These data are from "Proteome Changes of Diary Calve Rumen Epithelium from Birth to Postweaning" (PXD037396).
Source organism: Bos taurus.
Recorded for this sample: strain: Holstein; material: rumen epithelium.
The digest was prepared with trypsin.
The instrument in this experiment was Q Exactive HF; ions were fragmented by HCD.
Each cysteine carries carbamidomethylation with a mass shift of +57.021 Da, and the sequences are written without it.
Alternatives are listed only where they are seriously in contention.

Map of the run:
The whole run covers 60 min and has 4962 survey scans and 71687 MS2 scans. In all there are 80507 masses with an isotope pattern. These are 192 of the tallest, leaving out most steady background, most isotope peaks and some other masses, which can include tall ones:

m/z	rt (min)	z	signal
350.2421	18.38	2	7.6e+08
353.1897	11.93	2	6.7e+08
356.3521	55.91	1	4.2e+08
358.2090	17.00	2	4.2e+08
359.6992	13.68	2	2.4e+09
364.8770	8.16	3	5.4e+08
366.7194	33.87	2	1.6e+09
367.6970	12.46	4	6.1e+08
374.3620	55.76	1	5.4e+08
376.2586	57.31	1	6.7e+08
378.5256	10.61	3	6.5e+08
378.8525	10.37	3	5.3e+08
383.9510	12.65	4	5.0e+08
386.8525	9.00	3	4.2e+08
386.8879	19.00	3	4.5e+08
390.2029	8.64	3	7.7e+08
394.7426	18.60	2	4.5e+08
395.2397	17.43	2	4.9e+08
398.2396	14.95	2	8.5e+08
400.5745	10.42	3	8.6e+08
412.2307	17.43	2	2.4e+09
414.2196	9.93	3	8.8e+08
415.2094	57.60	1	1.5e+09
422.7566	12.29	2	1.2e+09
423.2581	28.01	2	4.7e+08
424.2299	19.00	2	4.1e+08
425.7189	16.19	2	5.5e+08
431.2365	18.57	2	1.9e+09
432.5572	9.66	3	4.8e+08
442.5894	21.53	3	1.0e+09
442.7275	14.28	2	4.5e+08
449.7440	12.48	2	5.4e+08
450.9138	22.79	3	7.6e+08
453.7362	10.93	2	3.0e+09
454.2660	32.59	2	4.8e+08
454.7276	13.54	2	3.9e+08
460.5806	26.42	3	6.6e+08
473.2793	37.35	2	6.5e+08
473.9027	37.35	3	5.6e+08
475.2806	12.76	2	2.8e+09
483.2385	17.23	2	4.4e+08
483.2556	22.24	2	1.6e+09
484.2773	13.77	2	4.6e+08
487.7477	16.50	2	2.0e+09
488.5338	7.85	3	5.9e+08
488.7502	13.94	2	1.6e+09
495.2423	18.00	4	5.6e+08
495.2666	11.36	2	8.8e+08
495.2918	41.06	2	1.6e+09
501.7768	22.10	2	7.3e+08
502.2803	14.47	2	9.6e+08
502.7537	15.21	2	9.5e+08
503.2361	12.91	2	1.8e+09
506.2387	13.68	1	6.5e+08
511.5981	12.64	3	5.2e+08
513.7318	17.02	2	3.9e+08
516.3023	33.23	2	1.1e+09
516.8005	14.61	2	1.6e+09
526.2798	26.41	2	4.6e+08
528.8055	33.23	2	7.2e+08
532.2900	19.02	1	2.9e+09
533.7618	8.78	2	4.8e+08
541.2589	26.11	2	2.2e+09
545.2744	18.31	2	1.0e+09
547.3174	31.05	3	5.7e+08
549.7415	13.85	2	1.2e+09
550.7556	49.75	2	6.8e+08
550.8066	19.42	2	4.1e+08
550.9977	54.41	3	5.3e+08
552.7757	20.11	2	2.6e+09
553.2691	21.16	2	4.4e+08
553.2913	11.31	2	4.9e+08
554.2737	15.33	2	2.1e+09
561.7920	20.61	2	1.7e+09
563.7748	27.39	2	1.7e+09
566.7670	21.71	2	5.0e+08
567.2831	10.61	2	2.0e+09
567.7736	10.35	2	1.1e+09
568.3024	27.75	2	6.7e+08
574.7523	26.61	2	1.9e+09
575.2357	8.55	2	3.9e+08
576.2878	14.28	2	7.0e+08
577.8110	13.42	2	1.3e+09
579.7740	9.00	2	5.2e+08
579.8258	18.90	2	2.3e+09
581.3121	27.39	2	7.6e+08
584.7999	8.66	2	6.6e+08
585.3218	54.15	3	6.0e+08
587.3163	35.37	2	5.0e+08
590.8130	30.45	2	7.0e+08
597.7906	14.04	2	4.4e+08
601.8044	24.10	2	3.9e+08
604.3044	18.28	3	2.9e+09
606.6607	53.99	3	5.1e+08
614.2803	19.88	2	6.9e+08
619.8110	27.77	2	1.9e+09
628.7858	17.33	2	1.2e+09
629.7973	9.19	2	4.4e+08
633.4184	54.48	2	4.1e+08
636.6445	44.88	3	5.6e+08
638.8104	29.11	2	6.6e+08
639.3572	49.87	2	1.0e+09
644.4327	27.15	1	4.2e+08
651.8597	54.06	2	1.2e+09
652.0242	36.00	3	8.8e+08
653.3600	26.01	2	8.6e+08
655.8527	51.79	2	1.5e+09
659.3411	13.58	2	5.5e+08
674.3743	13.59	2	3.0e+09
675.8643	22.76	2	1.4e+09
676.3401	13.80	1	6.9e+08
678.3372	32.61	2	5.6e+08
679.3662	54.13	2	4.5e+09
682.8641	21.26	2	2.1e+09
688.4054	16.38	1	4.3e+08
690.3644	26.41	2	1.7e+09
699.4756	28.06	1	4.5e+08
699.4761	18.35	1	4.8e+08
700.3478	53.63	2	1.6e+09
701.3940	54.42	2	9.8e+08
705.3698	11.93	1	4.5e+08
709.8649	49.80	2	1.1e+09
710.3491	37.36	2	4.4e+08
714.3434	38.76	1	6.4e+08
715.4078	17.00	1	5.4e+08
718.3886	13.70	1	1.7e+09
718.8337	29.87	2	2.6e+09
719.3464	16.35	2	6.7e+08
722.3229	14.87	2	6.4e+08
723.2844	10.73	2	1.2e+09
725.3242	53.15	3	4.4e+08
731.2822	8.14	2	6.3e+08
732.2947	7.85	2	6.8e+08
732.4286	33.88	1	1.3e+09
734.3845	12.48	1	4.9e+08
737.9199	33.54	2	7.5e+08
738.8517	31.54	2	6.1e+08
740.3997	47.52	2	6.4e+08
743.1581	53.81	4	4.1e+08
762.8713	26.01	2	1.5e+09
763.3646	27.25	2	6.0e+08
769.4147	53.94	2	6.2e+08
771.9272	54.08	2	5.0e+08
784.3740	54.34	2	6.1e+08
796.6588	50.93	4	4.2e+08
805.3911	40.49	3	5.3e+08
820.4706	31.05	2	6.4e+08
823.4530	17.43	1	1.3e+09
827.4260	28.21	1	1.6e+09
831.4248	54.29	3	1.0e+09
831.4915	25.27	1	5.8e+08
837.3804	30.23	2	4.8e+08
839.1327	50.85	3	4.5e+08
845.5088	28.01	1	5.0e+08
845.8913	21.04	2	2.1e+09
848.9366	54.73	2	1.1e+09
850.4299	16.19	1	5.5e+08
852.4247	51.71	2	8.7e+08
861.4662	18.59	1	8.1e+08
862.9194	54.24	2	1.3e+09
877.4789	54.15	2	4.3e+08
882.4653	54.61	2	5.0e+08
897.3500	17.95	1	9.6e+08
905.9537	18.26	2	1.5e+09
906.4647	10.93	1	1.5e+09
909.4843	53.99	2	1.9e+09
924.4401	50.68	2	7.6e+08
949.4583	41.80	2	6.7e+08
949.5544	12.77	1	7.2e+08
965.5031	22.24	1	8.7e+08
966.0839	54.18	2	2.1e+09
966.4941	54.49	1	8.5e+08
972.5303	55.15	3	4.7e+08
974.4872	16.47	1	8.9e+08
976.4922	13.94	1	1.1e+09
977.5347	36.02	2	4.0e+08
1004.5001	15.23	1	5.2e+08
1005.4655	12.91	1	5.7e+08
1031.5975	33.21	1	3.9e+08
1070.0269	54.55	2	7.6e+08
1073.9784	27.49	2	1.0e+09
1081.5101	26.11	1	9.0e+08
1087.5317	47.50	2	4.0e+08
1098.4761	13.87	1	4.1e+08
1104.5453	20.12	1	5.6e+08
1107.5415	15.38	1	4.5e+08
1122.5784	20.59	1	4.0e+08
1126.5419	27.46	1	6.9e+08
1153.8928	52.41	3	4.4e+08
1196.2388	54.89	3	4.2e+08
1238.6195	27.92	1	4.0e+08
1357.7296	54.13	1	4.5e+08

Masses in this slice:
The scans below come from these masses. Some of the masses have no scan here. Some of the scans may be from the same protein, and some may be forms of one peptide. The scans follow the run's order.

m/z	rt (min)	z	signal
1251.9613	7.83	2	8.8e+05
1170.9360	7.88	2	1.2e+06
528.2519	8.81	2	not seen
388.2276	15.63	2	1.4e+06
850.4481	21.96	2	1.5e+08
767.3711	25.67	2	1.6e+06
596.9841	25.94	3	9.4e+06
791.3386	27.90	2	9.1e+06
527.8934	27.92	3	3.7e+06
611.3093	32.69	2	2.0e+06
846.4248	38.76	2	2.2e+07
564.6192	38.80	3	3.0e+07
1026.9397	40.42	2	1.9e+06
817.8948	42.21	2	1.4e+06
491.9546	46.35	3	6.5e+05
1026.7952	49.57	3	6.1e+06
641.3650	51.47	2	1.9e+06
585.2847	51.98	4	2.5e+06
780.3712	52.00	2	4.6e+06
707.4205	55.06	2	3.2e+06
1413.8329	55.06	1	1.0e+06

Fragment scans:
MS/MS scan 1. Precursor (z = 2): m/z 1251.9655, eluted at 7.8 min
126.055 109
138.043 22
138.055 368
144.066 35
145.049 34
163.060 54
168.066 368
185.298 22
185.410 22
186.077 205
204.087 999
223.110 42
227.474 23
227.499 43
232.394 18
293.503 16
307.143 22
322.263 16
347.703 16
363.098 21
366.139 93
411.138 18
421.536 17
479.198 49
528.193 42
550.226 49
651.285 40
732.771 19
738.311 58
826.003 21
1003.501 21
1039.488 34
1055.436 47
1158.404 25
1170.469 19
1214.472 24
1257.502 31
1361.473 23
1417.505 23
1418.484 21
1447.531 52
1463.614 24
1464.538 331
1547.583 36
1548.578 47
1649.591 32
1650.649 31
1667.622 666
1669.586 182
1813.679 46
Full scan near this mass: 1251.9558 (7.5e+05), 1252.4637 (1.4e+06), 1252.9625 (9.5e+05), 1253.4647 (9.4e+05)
Call: SYCSDN[Glycan:HexNAc2Hex3Fuc1]STAGDCK (prob. 90%)
Identified fragments: HexNAc fragment oxonium = 138.06 | HexNAc fragment oxonium = 144.07 | HexNAc-2H2O oxonium = 168.07 | HexNAc-H2O oxonium = 186.08 | HexNAc oxonium = 204.09 | a2 = 223.11 | y2 = 307.14 | internal CSD = 363.10 | HexHexNAc oxonium = 366.14 | b3 = 411.14 | y4 = 479.20 | Hex2HexNAc oxonium = 528.19 | y5 = 550.23 | y6 = 651.29 | Y0++ = 732.77 | y7 = 738.31 | b11 = 1158.40 | Y0 = 1464.54 | Y1 = 1667.62 | Y1+Fuc = 1813.68

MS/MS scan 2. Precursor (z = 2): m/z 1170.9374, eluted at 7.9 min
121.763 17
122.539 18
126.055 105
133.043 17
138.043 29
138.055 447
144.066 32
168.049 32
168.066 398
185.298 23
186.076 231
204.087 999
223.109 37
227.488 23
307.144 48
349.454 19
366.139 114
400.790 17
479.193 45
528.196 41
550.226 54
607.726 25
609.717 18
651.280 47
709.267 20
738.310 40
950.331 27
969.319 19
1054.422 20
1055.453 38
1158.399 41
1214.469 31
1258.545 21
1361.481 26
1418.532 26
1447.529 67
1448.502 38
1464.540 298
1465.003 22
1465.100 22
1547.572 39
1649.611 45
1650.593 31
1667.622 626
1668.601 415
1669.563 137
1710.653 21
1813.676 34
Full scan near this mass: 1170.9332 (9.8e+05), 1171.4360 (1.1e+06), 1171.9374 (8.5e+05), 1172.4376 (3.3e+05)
Call: SYCSDN[Glycan:HexNAc2Hex2Fuc1]STAGDCK (prob. 90%)
Identified fragments: imm(C(cam)) = 133.04 | HexNAc fragment oxonium = 138.06 | HexNAc fragment oxonium = 144.07 | HexNAc-2H2O oxonium = 168.07 | HexNAc-H2O oxonium = 186.08 | HexNAc oxonium = 204.09 | a2 = 223.11 | y2 = 307.14 | HexHexNAc oxonium = 366.14 | y4 = 479.19 | Hex2HexNAc oxonium = 528.20 | y5 = 550.23 | y11++ = 607.73 | y6 = 651.28 | y7 = 738.31 | b9-NH3 = 969.32 | y10 = 1054.42 | b11 = 1158.40 | Y0 = 1464.54 | Y1 = 1667.62 | Y1+Fuc = 1813.68

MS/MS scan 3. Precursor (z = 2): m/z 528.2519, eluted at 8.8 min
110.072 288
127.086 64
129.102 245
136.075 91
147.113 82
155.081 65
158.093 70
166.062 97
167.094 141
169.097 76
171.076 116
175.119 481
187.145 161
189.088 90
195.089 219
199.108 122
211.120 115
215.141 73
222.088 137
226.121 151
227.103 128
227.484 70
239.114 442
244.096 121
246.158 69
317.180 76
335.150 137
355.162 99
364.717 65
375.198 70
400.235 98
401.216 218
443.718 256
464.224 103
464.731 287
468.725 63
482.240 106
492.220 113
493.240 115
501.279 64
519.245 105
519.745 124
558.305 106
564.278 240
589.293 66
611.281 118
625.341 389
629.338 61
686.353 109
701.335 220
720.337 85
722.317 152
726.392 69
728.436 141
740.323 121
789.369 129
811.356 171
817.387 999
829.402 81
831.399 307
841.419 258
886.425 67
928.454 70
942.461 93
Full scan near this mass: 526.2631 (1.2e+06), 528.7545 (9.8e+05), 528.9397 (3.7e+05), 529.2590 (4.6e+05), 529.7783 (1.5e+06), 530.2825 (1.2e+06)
Call: THPMVDEAR (prob. 99%)
Identified fragments: imm(H) = 110.07 | y1-NH3 = 158.09 | y1 = 175.12 | a2 = 211.12 | b2 = 239.11 | y2 = 246.16 | y3 = 375.20 | y8-H2O++ = 468.73 | prec-H2O++ = 519.25 | prec-NH3++ = 519.75 | y5 = 589.29 | y6 = 720.34 | y7 = 817.39

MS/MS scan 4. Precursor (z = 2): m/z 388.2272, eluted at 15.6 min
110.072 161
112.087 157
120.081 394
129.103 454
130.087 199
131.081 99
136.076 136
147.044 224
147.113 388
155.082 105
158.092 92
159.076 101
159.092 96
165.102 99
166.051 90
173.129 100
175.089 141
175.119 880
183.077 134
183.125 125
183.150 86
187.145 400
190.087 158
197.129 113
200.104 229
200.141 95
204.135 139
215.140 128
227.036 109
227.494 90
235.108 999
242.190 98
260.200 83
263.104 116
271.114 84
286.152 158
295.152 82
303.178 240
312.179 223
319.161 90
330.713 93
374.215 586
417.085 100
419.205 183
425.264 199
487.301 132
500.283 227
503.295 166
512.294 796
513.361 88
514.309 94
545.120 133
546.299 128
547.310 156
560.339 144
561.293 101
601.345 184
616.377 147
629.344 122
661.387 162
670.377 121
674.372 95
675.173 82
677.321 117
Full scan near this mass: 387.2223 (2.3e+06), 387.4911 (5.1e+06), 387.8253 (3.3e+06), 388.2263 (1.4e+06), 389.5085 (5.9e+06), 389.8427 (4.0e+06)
Call: KGGSWIK (prob. 35%); KTRGADK (prob. 15%)
Identified fragments for the first candidate: y1-H2O = 129.10 | y1-NH3 = 130.09 | y1 = 147.11 | imm(W) = 159.09 | y2 = 260.20 | a6 = 601.35 | b6 = 629.34

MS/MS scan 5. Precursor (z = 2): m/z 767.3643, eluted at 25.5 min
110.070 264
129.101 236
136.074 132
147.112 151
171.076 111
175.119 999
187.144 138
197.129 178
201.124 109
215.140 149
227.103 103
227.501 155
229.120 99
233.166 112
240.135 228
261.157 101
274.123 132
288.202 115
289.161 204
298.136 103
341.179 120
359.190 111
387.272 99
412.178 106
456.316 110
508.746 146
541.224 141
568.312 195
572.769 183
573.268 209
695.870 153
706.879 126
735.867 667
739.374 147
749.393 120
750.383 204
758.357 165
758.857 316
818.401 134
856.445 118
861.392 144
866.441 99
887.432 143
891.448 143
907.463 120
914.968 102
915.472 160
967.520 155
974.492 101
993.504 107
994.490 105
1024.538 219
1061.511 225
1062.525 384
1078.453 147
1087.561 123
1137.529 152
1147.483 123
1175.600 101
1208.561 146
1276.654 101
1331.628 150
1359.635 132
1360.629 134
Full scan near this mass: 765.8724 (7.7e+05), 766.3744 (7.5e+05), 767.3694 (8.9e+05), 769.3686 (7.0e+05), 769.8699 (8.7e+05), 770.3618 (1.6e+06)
Call: FLEEHPGGEEVLR plus a sodium ion in place of a proton (+21.982 Da), site not determined (prob. 90%)
Identified fragments: imm(H) = 110.07 | y1 = 175.12 | a2 = 233.17 | b2 = 261.16 | y2 = 288.20 | y3 = 387.27 | b3 = 412.18 | b4 = 541.22 | prec-H2O++ = 758.36 | prec-NH3++ = 758.86 | y8 = 856.45 | y9 = 993.50 | b10 = 1147.48 | b12 = 1359.64 | b12 13C = 1360.63

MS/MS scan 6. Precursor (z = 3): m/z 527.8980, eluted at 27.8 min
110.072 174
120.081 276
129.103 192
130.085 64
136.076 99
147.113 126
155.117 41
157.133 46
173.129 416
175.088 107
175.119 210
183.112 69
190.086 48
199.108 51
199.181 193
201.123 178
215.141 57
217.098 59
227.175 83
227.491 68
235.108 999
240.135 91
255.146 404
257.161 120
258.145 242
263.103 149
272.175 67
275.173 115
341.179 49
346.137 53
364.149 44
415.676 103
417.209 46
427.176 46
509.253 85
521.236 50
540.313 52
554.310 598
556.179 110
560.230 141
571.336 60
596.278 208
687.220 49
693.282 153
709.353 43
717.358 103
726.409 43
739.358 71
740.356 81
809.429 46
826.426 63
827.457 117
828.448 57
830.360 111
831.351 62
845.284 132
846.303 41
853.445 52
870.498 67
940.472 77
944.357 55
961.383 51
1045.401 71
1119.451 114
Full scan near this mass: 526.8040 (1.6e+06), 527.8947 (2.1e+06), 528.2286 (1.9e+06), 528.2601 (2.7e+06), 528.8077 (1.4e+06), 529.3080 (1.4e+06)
Call: DFTVSAMHGDMDQK (prob. 99%)
Identified fragments: imm(H) = 110.07 | imm(F) = 120.08 | y1-H2O = 129.10 | y1-NH3 = 130.09 | y1 = 147.11 | a2 = 235.11 | y2-H2O = 257.16 | y2-NH3 = 258.15 | b2 = 263.10 | y2 = 275.17 | b3-H2O = 346.14 | b3 = 364.15 | y7++ = 415.68 | internal SAMH = 427.18 | y4 = 521.24 | y10++ = 560.23 | y6 = 693.28 | y7 = 830.36 | y8-NH3 = 944.36 | y8 = 961.38 | y10 = 1119.45

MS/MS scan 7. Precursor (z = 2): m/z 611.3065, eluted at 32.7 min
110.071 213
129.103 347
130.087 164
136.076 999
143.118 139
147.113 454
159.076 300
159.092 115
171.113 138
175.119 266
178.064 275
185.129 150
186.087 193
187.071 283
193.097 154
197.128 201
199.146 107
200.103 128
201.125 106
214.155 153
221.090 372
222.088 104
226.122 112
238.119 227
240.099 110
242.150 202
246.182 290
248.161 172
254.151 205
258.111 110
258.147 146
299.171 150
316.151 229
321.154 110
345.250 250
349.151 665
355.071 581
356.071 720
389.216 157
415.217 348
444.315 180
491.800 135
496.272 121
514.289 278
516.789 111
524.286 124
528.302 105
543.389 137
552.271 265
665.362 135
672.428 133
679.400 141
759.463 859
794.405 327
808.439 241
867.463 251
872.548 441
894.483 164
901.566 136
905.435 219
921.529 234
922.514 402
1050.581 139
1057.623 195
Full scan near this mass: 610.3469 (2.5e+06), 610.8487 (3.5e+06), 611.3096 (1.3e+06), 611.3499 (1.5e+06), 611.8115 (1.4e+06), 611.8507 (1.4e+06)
Call: DALQEIYNQK (prob. 99%)
Identified fragments: y1-H2O = 129.10 | y1-NH3 = 130.09 | imm(Y) = 136.08 | y1 = 147.11 | a2 = 159.08 | b2 = 187.07 | y2-NH3 = 258.15 | y3 = 389.22 | y4 = 552.27 | y5 = 665.36 | y6 = 794.41 | y7-NH3 = 905.44
Apparently also in the isolation window: YGQISEVVVVK, 2+, precursor 610.85. Ions: b2 = 221.09 | y2 = 246.18 | y3 = 345.25 | b3 = 349.15 | y5 = 543.39 | y6 = 672.43 | y7 = 759.46 | y8 = 872.55 | y10 = 1057.62

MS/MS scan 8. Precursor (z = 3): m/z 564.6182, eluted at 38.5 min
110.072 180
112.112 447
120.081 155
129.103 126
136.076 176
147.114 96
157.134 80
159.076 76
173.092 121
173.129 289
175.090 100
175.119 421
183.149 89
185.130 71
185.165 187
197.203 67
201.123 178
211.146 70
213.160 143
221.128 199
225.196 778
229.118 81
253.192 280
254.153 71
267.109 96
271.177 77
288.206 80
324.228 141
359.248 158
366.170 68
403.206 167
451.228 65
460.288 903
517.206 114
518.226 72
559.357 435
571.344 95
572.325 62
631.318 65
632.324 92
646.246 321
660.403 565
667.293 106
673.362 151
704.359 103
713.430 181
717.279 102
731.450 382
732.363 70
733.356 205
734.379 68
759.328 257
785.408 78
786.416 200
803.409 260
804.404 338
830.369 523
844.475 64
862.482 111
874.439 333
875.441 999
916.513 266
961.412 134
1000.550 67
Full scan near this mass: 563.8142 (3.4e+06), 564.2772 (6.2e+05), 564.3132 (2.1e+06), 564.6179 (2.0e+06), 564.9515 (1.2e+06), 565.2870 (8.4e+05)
Call: YSHEEIAMATVTALR (prob. 99%)
Identified fragments: imm(H) = 110.07 | imm(Y) = 136.08 | y1 = 175.12 | y2-NH3 = 271.18 | y2 = 288.21 | y4 = 460.29 | b4 = 517.21 | y5 = 559.36 | b5 = 646.25 | y6 = 660.40 | y7-H2O = 713.43 | y7 = 731.45 | b6 = 759.33 | b7 = 830.37 | y8-H2O = 844.48 | y8 = 862.48 | b8 = 961.41

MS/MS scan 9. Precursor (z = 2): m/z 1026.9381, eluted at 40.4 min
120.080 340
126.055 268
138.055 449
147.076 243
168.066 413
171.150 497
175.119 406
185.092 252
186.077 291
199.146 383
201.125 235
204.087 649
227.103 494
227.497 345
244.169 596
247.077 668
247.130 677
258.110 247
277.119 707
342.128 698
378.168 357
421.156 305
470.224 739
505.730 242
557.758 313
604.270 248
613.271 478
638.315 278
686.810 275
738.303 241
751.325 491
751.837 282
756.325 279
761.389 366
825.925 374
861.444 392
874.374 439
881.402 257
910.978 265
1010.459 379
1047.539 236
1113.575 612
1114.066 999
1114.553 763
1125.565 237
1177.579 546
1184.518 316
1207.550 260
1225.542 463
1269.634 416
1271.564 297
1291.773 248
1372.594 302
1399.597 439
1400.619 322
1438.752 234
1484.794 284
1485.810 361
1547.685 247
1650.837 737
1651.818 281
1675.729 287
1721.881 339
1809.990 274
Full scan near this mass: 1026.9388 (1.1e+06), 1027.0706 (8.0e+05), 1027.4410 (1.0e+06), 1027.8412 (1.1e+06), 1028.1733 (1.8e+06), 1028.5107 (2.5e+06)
Call: SSPEDKPAGGEESQFEMDI (prob. 90%)
Identified fragments: imm(F) = 120.08 | a2 = 147.08 | y2 = 247.13 | y3 = 378.17 | b12 = 1184.52 | b13 = 1271.56 | b14 = 1399.60 | b16 = 1675.73

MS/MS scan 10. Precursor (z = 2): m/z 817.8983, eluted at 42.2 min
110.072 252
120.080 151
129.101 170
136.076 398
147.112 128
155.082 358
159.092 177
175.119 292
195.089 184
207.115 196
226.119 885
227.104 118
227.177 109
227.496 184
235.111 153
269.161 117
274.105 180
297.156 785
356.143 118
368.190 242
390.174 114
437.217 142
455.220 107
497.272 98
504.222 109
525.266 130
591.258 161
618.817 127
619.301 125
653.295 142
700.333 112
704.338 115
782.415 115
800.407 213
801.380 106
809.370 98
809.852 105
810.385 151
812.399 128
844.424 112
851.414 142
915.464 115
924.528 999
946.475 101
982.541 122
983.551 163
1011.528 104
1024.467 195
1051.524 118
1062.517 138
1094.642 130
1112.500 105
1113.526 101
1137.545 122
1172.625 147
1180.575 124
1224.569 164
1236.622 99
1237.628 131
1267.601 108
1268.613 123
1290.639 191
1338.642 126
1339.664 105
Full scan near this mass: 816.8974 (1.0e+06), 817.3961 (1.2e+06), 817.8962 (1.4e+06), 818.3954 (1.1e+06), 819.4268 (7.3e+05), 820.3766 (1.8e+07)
Call: [Delta:H(2)C(2)]-AGAAASESLFISNHAY (prob. 90%)
Identified fragments: imm(H) = 110.07 | imm(F) = 120.08 | imm(Y) = 136.08 | b2 = 155.08 | b3 = 226.12 | a4 = 269.16 | b4 = 297.16 | b5 = 368.19 | y3 = 390.17 | b6-H2O = 437.22 | b6 = 455.22 | y4 = 504.22 | y5 = 591.26 | b8-H2O = 653.30 | y6 = 704.34 | prec-NH3++ = 809.37 | y7 = 851.41 | y8-H2O = 946.48 | y9 = 1051.52 | y10 = 1180.58 | y11 = 1267.60 | y11 13C = 1268.61 | y12 = 1338.64

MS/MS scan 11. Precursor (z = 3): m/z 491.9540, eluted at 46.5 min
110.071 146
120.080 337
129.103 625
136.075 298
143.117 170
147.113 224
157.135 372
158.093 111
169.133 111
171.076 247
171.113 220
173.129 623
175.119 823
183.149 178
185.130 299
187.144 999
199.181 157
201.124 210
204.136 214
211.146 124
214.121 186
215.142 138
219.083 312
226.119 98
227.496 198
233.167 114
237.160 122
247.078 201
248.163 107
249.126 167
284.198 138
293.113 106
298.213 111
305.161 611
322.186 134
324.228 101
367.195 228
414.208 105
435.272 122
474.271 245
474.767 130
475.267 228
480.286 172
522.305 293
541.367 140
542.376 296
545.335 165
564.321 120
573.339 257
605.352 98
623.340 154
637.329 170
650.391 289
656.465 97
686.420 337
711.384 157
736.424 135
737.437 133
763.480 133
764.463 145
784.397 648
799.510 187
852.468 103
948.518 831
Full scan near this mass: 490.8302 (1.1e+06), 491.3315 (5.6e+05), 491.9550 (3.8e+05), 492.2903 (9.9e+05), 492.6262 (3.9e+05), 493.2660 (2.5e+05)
Call: GNKNPSLLGILYGK (prob. 90%)
Identified fragments: y1-H2O = 129.10 | imm(Y) = 136.08 | y1 = 147.11 | y2 = 204.14 | y3 = 367.20 | b4 = 414.21 | y4 = 480.29 | y10-NH3++ = 522.31 | b11-H2O++ = 545.34 | y6 = 650.39 | b7 = 711.38 | y7 = 763.48

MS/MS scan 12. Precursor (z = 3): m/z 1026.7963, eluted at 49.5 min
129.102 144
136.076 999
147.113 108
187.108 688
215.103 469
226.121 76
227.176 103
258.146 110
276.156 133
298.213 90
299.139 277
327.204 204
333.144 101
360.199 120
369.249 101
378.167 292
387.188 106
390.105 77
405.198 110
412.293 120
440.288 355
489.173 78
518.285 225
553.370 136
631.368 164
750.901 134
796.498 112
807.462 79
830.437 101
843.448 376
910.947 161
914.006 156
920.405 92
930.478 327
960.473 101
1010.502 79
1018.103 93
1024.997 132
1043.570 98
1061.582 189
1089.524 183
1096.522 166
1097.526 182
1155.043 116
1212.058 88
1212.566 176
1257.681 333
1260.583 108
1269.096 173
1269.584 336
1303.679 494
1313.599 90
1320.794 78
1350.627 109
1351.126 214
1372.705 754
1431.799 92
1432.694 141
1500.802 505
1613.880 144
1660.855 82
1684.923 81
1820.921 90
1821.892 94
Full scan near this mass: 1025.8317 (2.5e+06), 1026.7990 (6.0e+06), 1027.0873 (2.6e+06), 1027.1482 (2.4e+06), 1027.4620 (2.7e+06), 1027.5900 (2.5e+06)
Call: not identified

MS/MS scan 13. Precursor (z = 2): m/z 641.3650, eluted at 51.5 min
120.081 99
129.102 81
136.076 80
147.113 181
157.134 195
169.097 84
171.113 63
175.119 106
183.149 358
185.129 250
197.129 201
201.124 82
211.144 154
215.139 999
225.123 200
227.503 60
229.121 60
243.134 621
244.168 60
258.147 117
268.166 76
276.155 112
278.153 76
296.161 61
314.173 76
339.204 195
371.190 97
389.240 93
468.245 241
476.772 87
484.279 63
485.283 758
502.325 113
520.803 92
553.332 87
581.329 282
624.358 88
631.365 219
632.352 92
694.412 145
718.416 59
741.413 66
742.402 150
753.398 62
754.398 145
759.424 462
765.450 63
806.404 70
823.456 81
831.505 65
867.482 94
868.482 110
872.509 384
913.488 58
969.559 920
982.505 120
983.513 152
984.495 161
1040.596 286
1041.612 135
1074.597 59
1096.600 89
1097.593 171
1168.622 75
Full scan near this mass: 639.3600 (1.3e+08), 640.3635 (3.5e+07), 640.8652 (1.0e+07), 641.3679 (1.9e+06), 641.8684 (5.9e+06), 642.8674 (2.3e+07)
Call: IADLAPFLFFK (prob. 45%)
Identified fragments: imm(F) = 120.08 | y1-H2O = 129.10 | y1 = 147.11 | a2 = 157.13 | b2 = 185.13 | b5 = 484.28 | a6 = 553.33 | b6 = 581.33 | prec-H2O++ = 632.35 | b8-H2O = 823.46 | y9 = 1097.59 | y10 = 1168.62

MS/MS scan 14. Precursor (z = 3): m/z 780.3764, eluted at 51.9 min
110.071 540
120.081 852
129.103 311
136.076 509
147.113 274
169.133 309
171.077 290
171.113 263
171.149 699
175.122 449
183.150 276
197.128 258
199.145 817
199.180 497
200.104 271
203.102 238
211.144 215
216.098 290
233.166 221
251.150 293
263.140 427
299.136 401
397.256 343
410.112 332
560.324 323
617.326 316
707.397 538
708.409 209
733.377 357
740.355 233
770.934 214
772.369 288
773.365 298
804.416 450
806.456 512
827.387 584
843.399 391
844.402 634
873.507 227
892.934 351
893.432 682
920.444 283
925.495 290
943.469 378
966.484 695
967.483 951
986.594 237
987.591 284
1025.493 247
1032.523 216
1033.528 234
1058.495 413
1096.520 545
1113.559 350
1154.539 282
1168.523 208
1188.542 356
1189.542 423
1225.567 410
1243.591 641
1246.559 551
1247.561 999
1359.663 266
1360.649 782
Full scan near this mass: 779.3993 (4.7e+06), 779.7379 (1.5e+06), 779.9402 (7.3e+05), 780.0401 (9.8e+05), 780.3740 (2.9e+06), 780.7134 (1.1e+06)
Call: TTDTAHLSPTEAFCVFYHLK selected as M+1 (prob. 99%)
Identified fragments: imm(H) = 110.07 | imm(F) = 120.08 | y1-H2O = 129.10 | imm(Y) = 136.08 | y1 = 147.11 | b2 = 203.10 | y3 = 397.26 | y4 = 560.32 | y5 = 707.40 | b7 = 740.36 | y6 = 806.46 | b8 = 827.39 | y7 = 966.48 | y7 13C = 967.48 | b10 = 1025.49 | b19++ = 1096.52 | y8 = 1113.56 | b11 = 1154.54 | b12 = 1225.57

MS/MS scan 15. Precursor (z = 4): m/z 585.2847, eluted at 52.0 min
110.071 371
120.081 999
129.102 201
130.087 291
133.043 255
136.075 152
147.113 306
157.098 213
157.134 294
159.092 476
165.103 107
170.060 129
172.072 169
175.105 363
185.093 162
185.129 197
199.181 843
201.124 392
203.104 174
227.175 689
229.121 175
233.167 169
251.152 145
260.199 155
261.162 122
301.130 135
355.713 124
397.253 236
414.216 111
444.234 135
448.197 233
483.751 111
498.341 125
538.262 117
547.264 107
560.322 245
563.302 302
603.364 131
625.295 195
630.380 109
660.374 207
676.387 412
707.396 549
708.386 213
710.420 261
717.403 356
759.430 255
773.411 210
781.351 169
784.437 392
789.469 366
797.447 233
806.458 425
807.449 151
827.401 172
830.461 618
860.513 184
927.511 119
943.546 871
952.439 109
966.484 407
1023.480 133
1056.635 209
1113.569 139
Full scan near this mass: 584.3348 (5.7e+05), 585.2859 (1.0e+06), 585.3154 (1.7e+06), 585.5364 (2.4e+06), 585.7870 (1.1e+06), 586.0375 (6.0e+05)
Call: TTDTAHLSPTEAFCVFYHLK (prob. 99%)
Identified fragments: imm(H) = 110.07 | imm(F) = 120.08 | y1-H2O = 129.10 | y1-NH3 = 130.09 | imm(C(cam)) = 133.04 | imm(Y) = 136.08 | y1 = 147.11 | a2 = 175.11 | b2-H2O = 185.09 | b2 = 203.10 | y2 = 260.20 | y3 = 397.25 | internal YHL = 414.22 | y7++ = 483.75 | y4 = 560.32 | y5 = 707.40 | y6 = 806.46 | b8 = 827.40 | y7 = 966.48 | y8 = 1113.57

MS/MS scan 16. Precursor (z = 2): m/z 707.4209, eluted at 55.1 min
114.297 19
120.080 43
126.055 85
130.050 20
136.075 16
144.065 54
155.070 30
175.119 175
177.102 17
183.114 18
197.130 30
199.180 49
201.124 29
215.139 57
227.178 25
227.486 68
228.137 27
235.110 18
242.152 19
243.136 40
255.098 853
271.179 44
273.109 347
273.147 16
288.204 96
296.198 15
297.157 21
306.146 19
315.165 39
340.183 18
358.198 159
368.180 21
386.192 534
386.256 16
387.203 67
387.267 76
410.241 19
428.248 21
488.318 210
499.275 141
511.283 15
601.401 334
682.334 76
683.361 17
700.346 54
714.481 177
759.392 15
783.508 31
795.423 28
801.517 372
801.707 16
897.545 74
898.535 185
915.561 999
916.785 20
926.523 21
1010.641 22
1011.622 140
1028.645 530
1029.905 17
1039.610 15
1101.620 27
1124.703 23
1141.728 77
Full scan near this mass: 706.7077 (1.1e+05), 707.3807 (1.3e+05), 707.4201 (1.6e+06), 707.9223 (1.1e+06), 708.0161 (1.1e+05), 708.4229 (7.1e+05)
Call: [Acetyl]-TELLNSILTVIR (prob. 99%)
Identified fragments: b1 = 144.07 | y1 = 175.12 | internal SI-H2O = 183.11 | internal LT-H2O = 197.13 | internal SI = 201.12 | internal LT = 215.14 | b2-H2O = 255.10 | y2-NH3 = 271.18 | b2 = 273.11 | y2 = 288.20 | internal LNS-H2O = 297.16 | internal LNS = 315.17 | a3 = 358.20 | b3-H2O = 368.18 | b3 = 386.19 | y3 = 387.27 | internal LLNS = 428.25 | y4 = 488.32 | b4 = 499.28 | y5 = 601.40 | b6-H2O = 682.33 | b6 = 700.35 | y6 = 714.48 | y7-H2O = 783.51 | b7-H2O = 795.42 | y7 = 801.52 | y8-H2O = 897.55 | y8-NH3 = 898.54 | y8 = 915.56 | b8 = 926.52 | y9-H2O = 1010.64 | y9-NH3 = 1011.62 | y9 = 1028.65 | y10-NH3 = 1124.70 | y10 = 1141.73

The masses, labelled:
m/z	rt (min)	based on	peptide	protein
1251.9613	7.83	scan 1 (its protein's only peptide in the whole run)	SYCSDN[Glycan:HexNAc2Hex3Fuc1]STAGDCK	CD164 (rests on one peptide)
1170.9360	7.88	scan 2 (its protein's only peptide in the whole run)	SYCSDN[Glycan:HexNAc2Hex2Fuc1]STAGDCK	CD164 (rests on one peptide)
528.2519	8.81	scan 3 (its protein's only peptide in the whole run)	THPMVDEAR	SLCO2A1 (rests on one peptide)
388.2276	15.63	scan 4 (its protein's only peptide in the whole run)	KGGSWIK (only a guess)	PRKDC, if the peptide is right (rests on one peptide)
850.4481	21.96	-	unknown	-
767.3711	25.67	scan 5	FLEEHPGGEEVLR + a sodium ion in place of a proton (+21.982 Da) (site open)	CYB5A
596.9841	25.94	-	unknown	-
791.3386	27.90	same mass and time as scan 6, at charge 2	DFTVSAMHGDMDQK	EIF4A1
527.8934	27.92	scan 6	DFTVSAMHGDMDQK	EIF4A1
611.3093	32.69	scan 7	DALQEIYNQK	AGPAT3
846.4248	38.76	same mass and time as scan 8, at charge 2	YSHEEIAMATVTALR	ALDOA
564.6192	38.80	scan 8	YSHEEIAMATVTALR	ALDOA
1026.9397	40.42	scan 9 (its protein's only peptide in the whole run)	SSPEDKPAGGEESQFEMDI	EIF4EBP1 (rests on one peptide)
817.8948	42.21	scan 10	[Delta:H(2)C(2)]-AGAAASESLFISNHAY	ALDOA
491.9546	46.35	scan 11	GNKNPSLLGILYGK	AGPAT3
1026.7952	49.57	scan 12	unknown	-
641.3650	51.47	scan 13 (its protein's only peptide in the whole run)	IADLAPFLFFK (only a guess)	SPAG17, if the peptide is right (rests on one peptide)
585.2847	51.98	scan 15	TTDTAHLSPTEAFCVFYHLK	PSMG1
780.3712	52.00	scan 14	TTDTAHLSPTEAFCVFYHLK selected as M+1	PSMG1
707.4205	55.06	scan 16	[Acetyl]-TELLNSILTVIR	RPTN
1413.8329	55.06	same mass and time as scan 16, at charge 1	[Acetyl]-TELLNSILTVIR	RPTN

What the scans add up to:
- Scans 7 and 11: 2 peptides of 1-acylglycerol-3-phosphate O-acyltransferase 3 (AGPAT3, G5E5P6). These scans cover residues 234-247 and 282-291 of its 376 residues.
- Scans 8 and 10: 2 peptides of Fructose-bisphosphate aldolase (ALDOA, A0ABI0NJ70). These scans cover residues 325-339 and 430-445 of its 445 residues.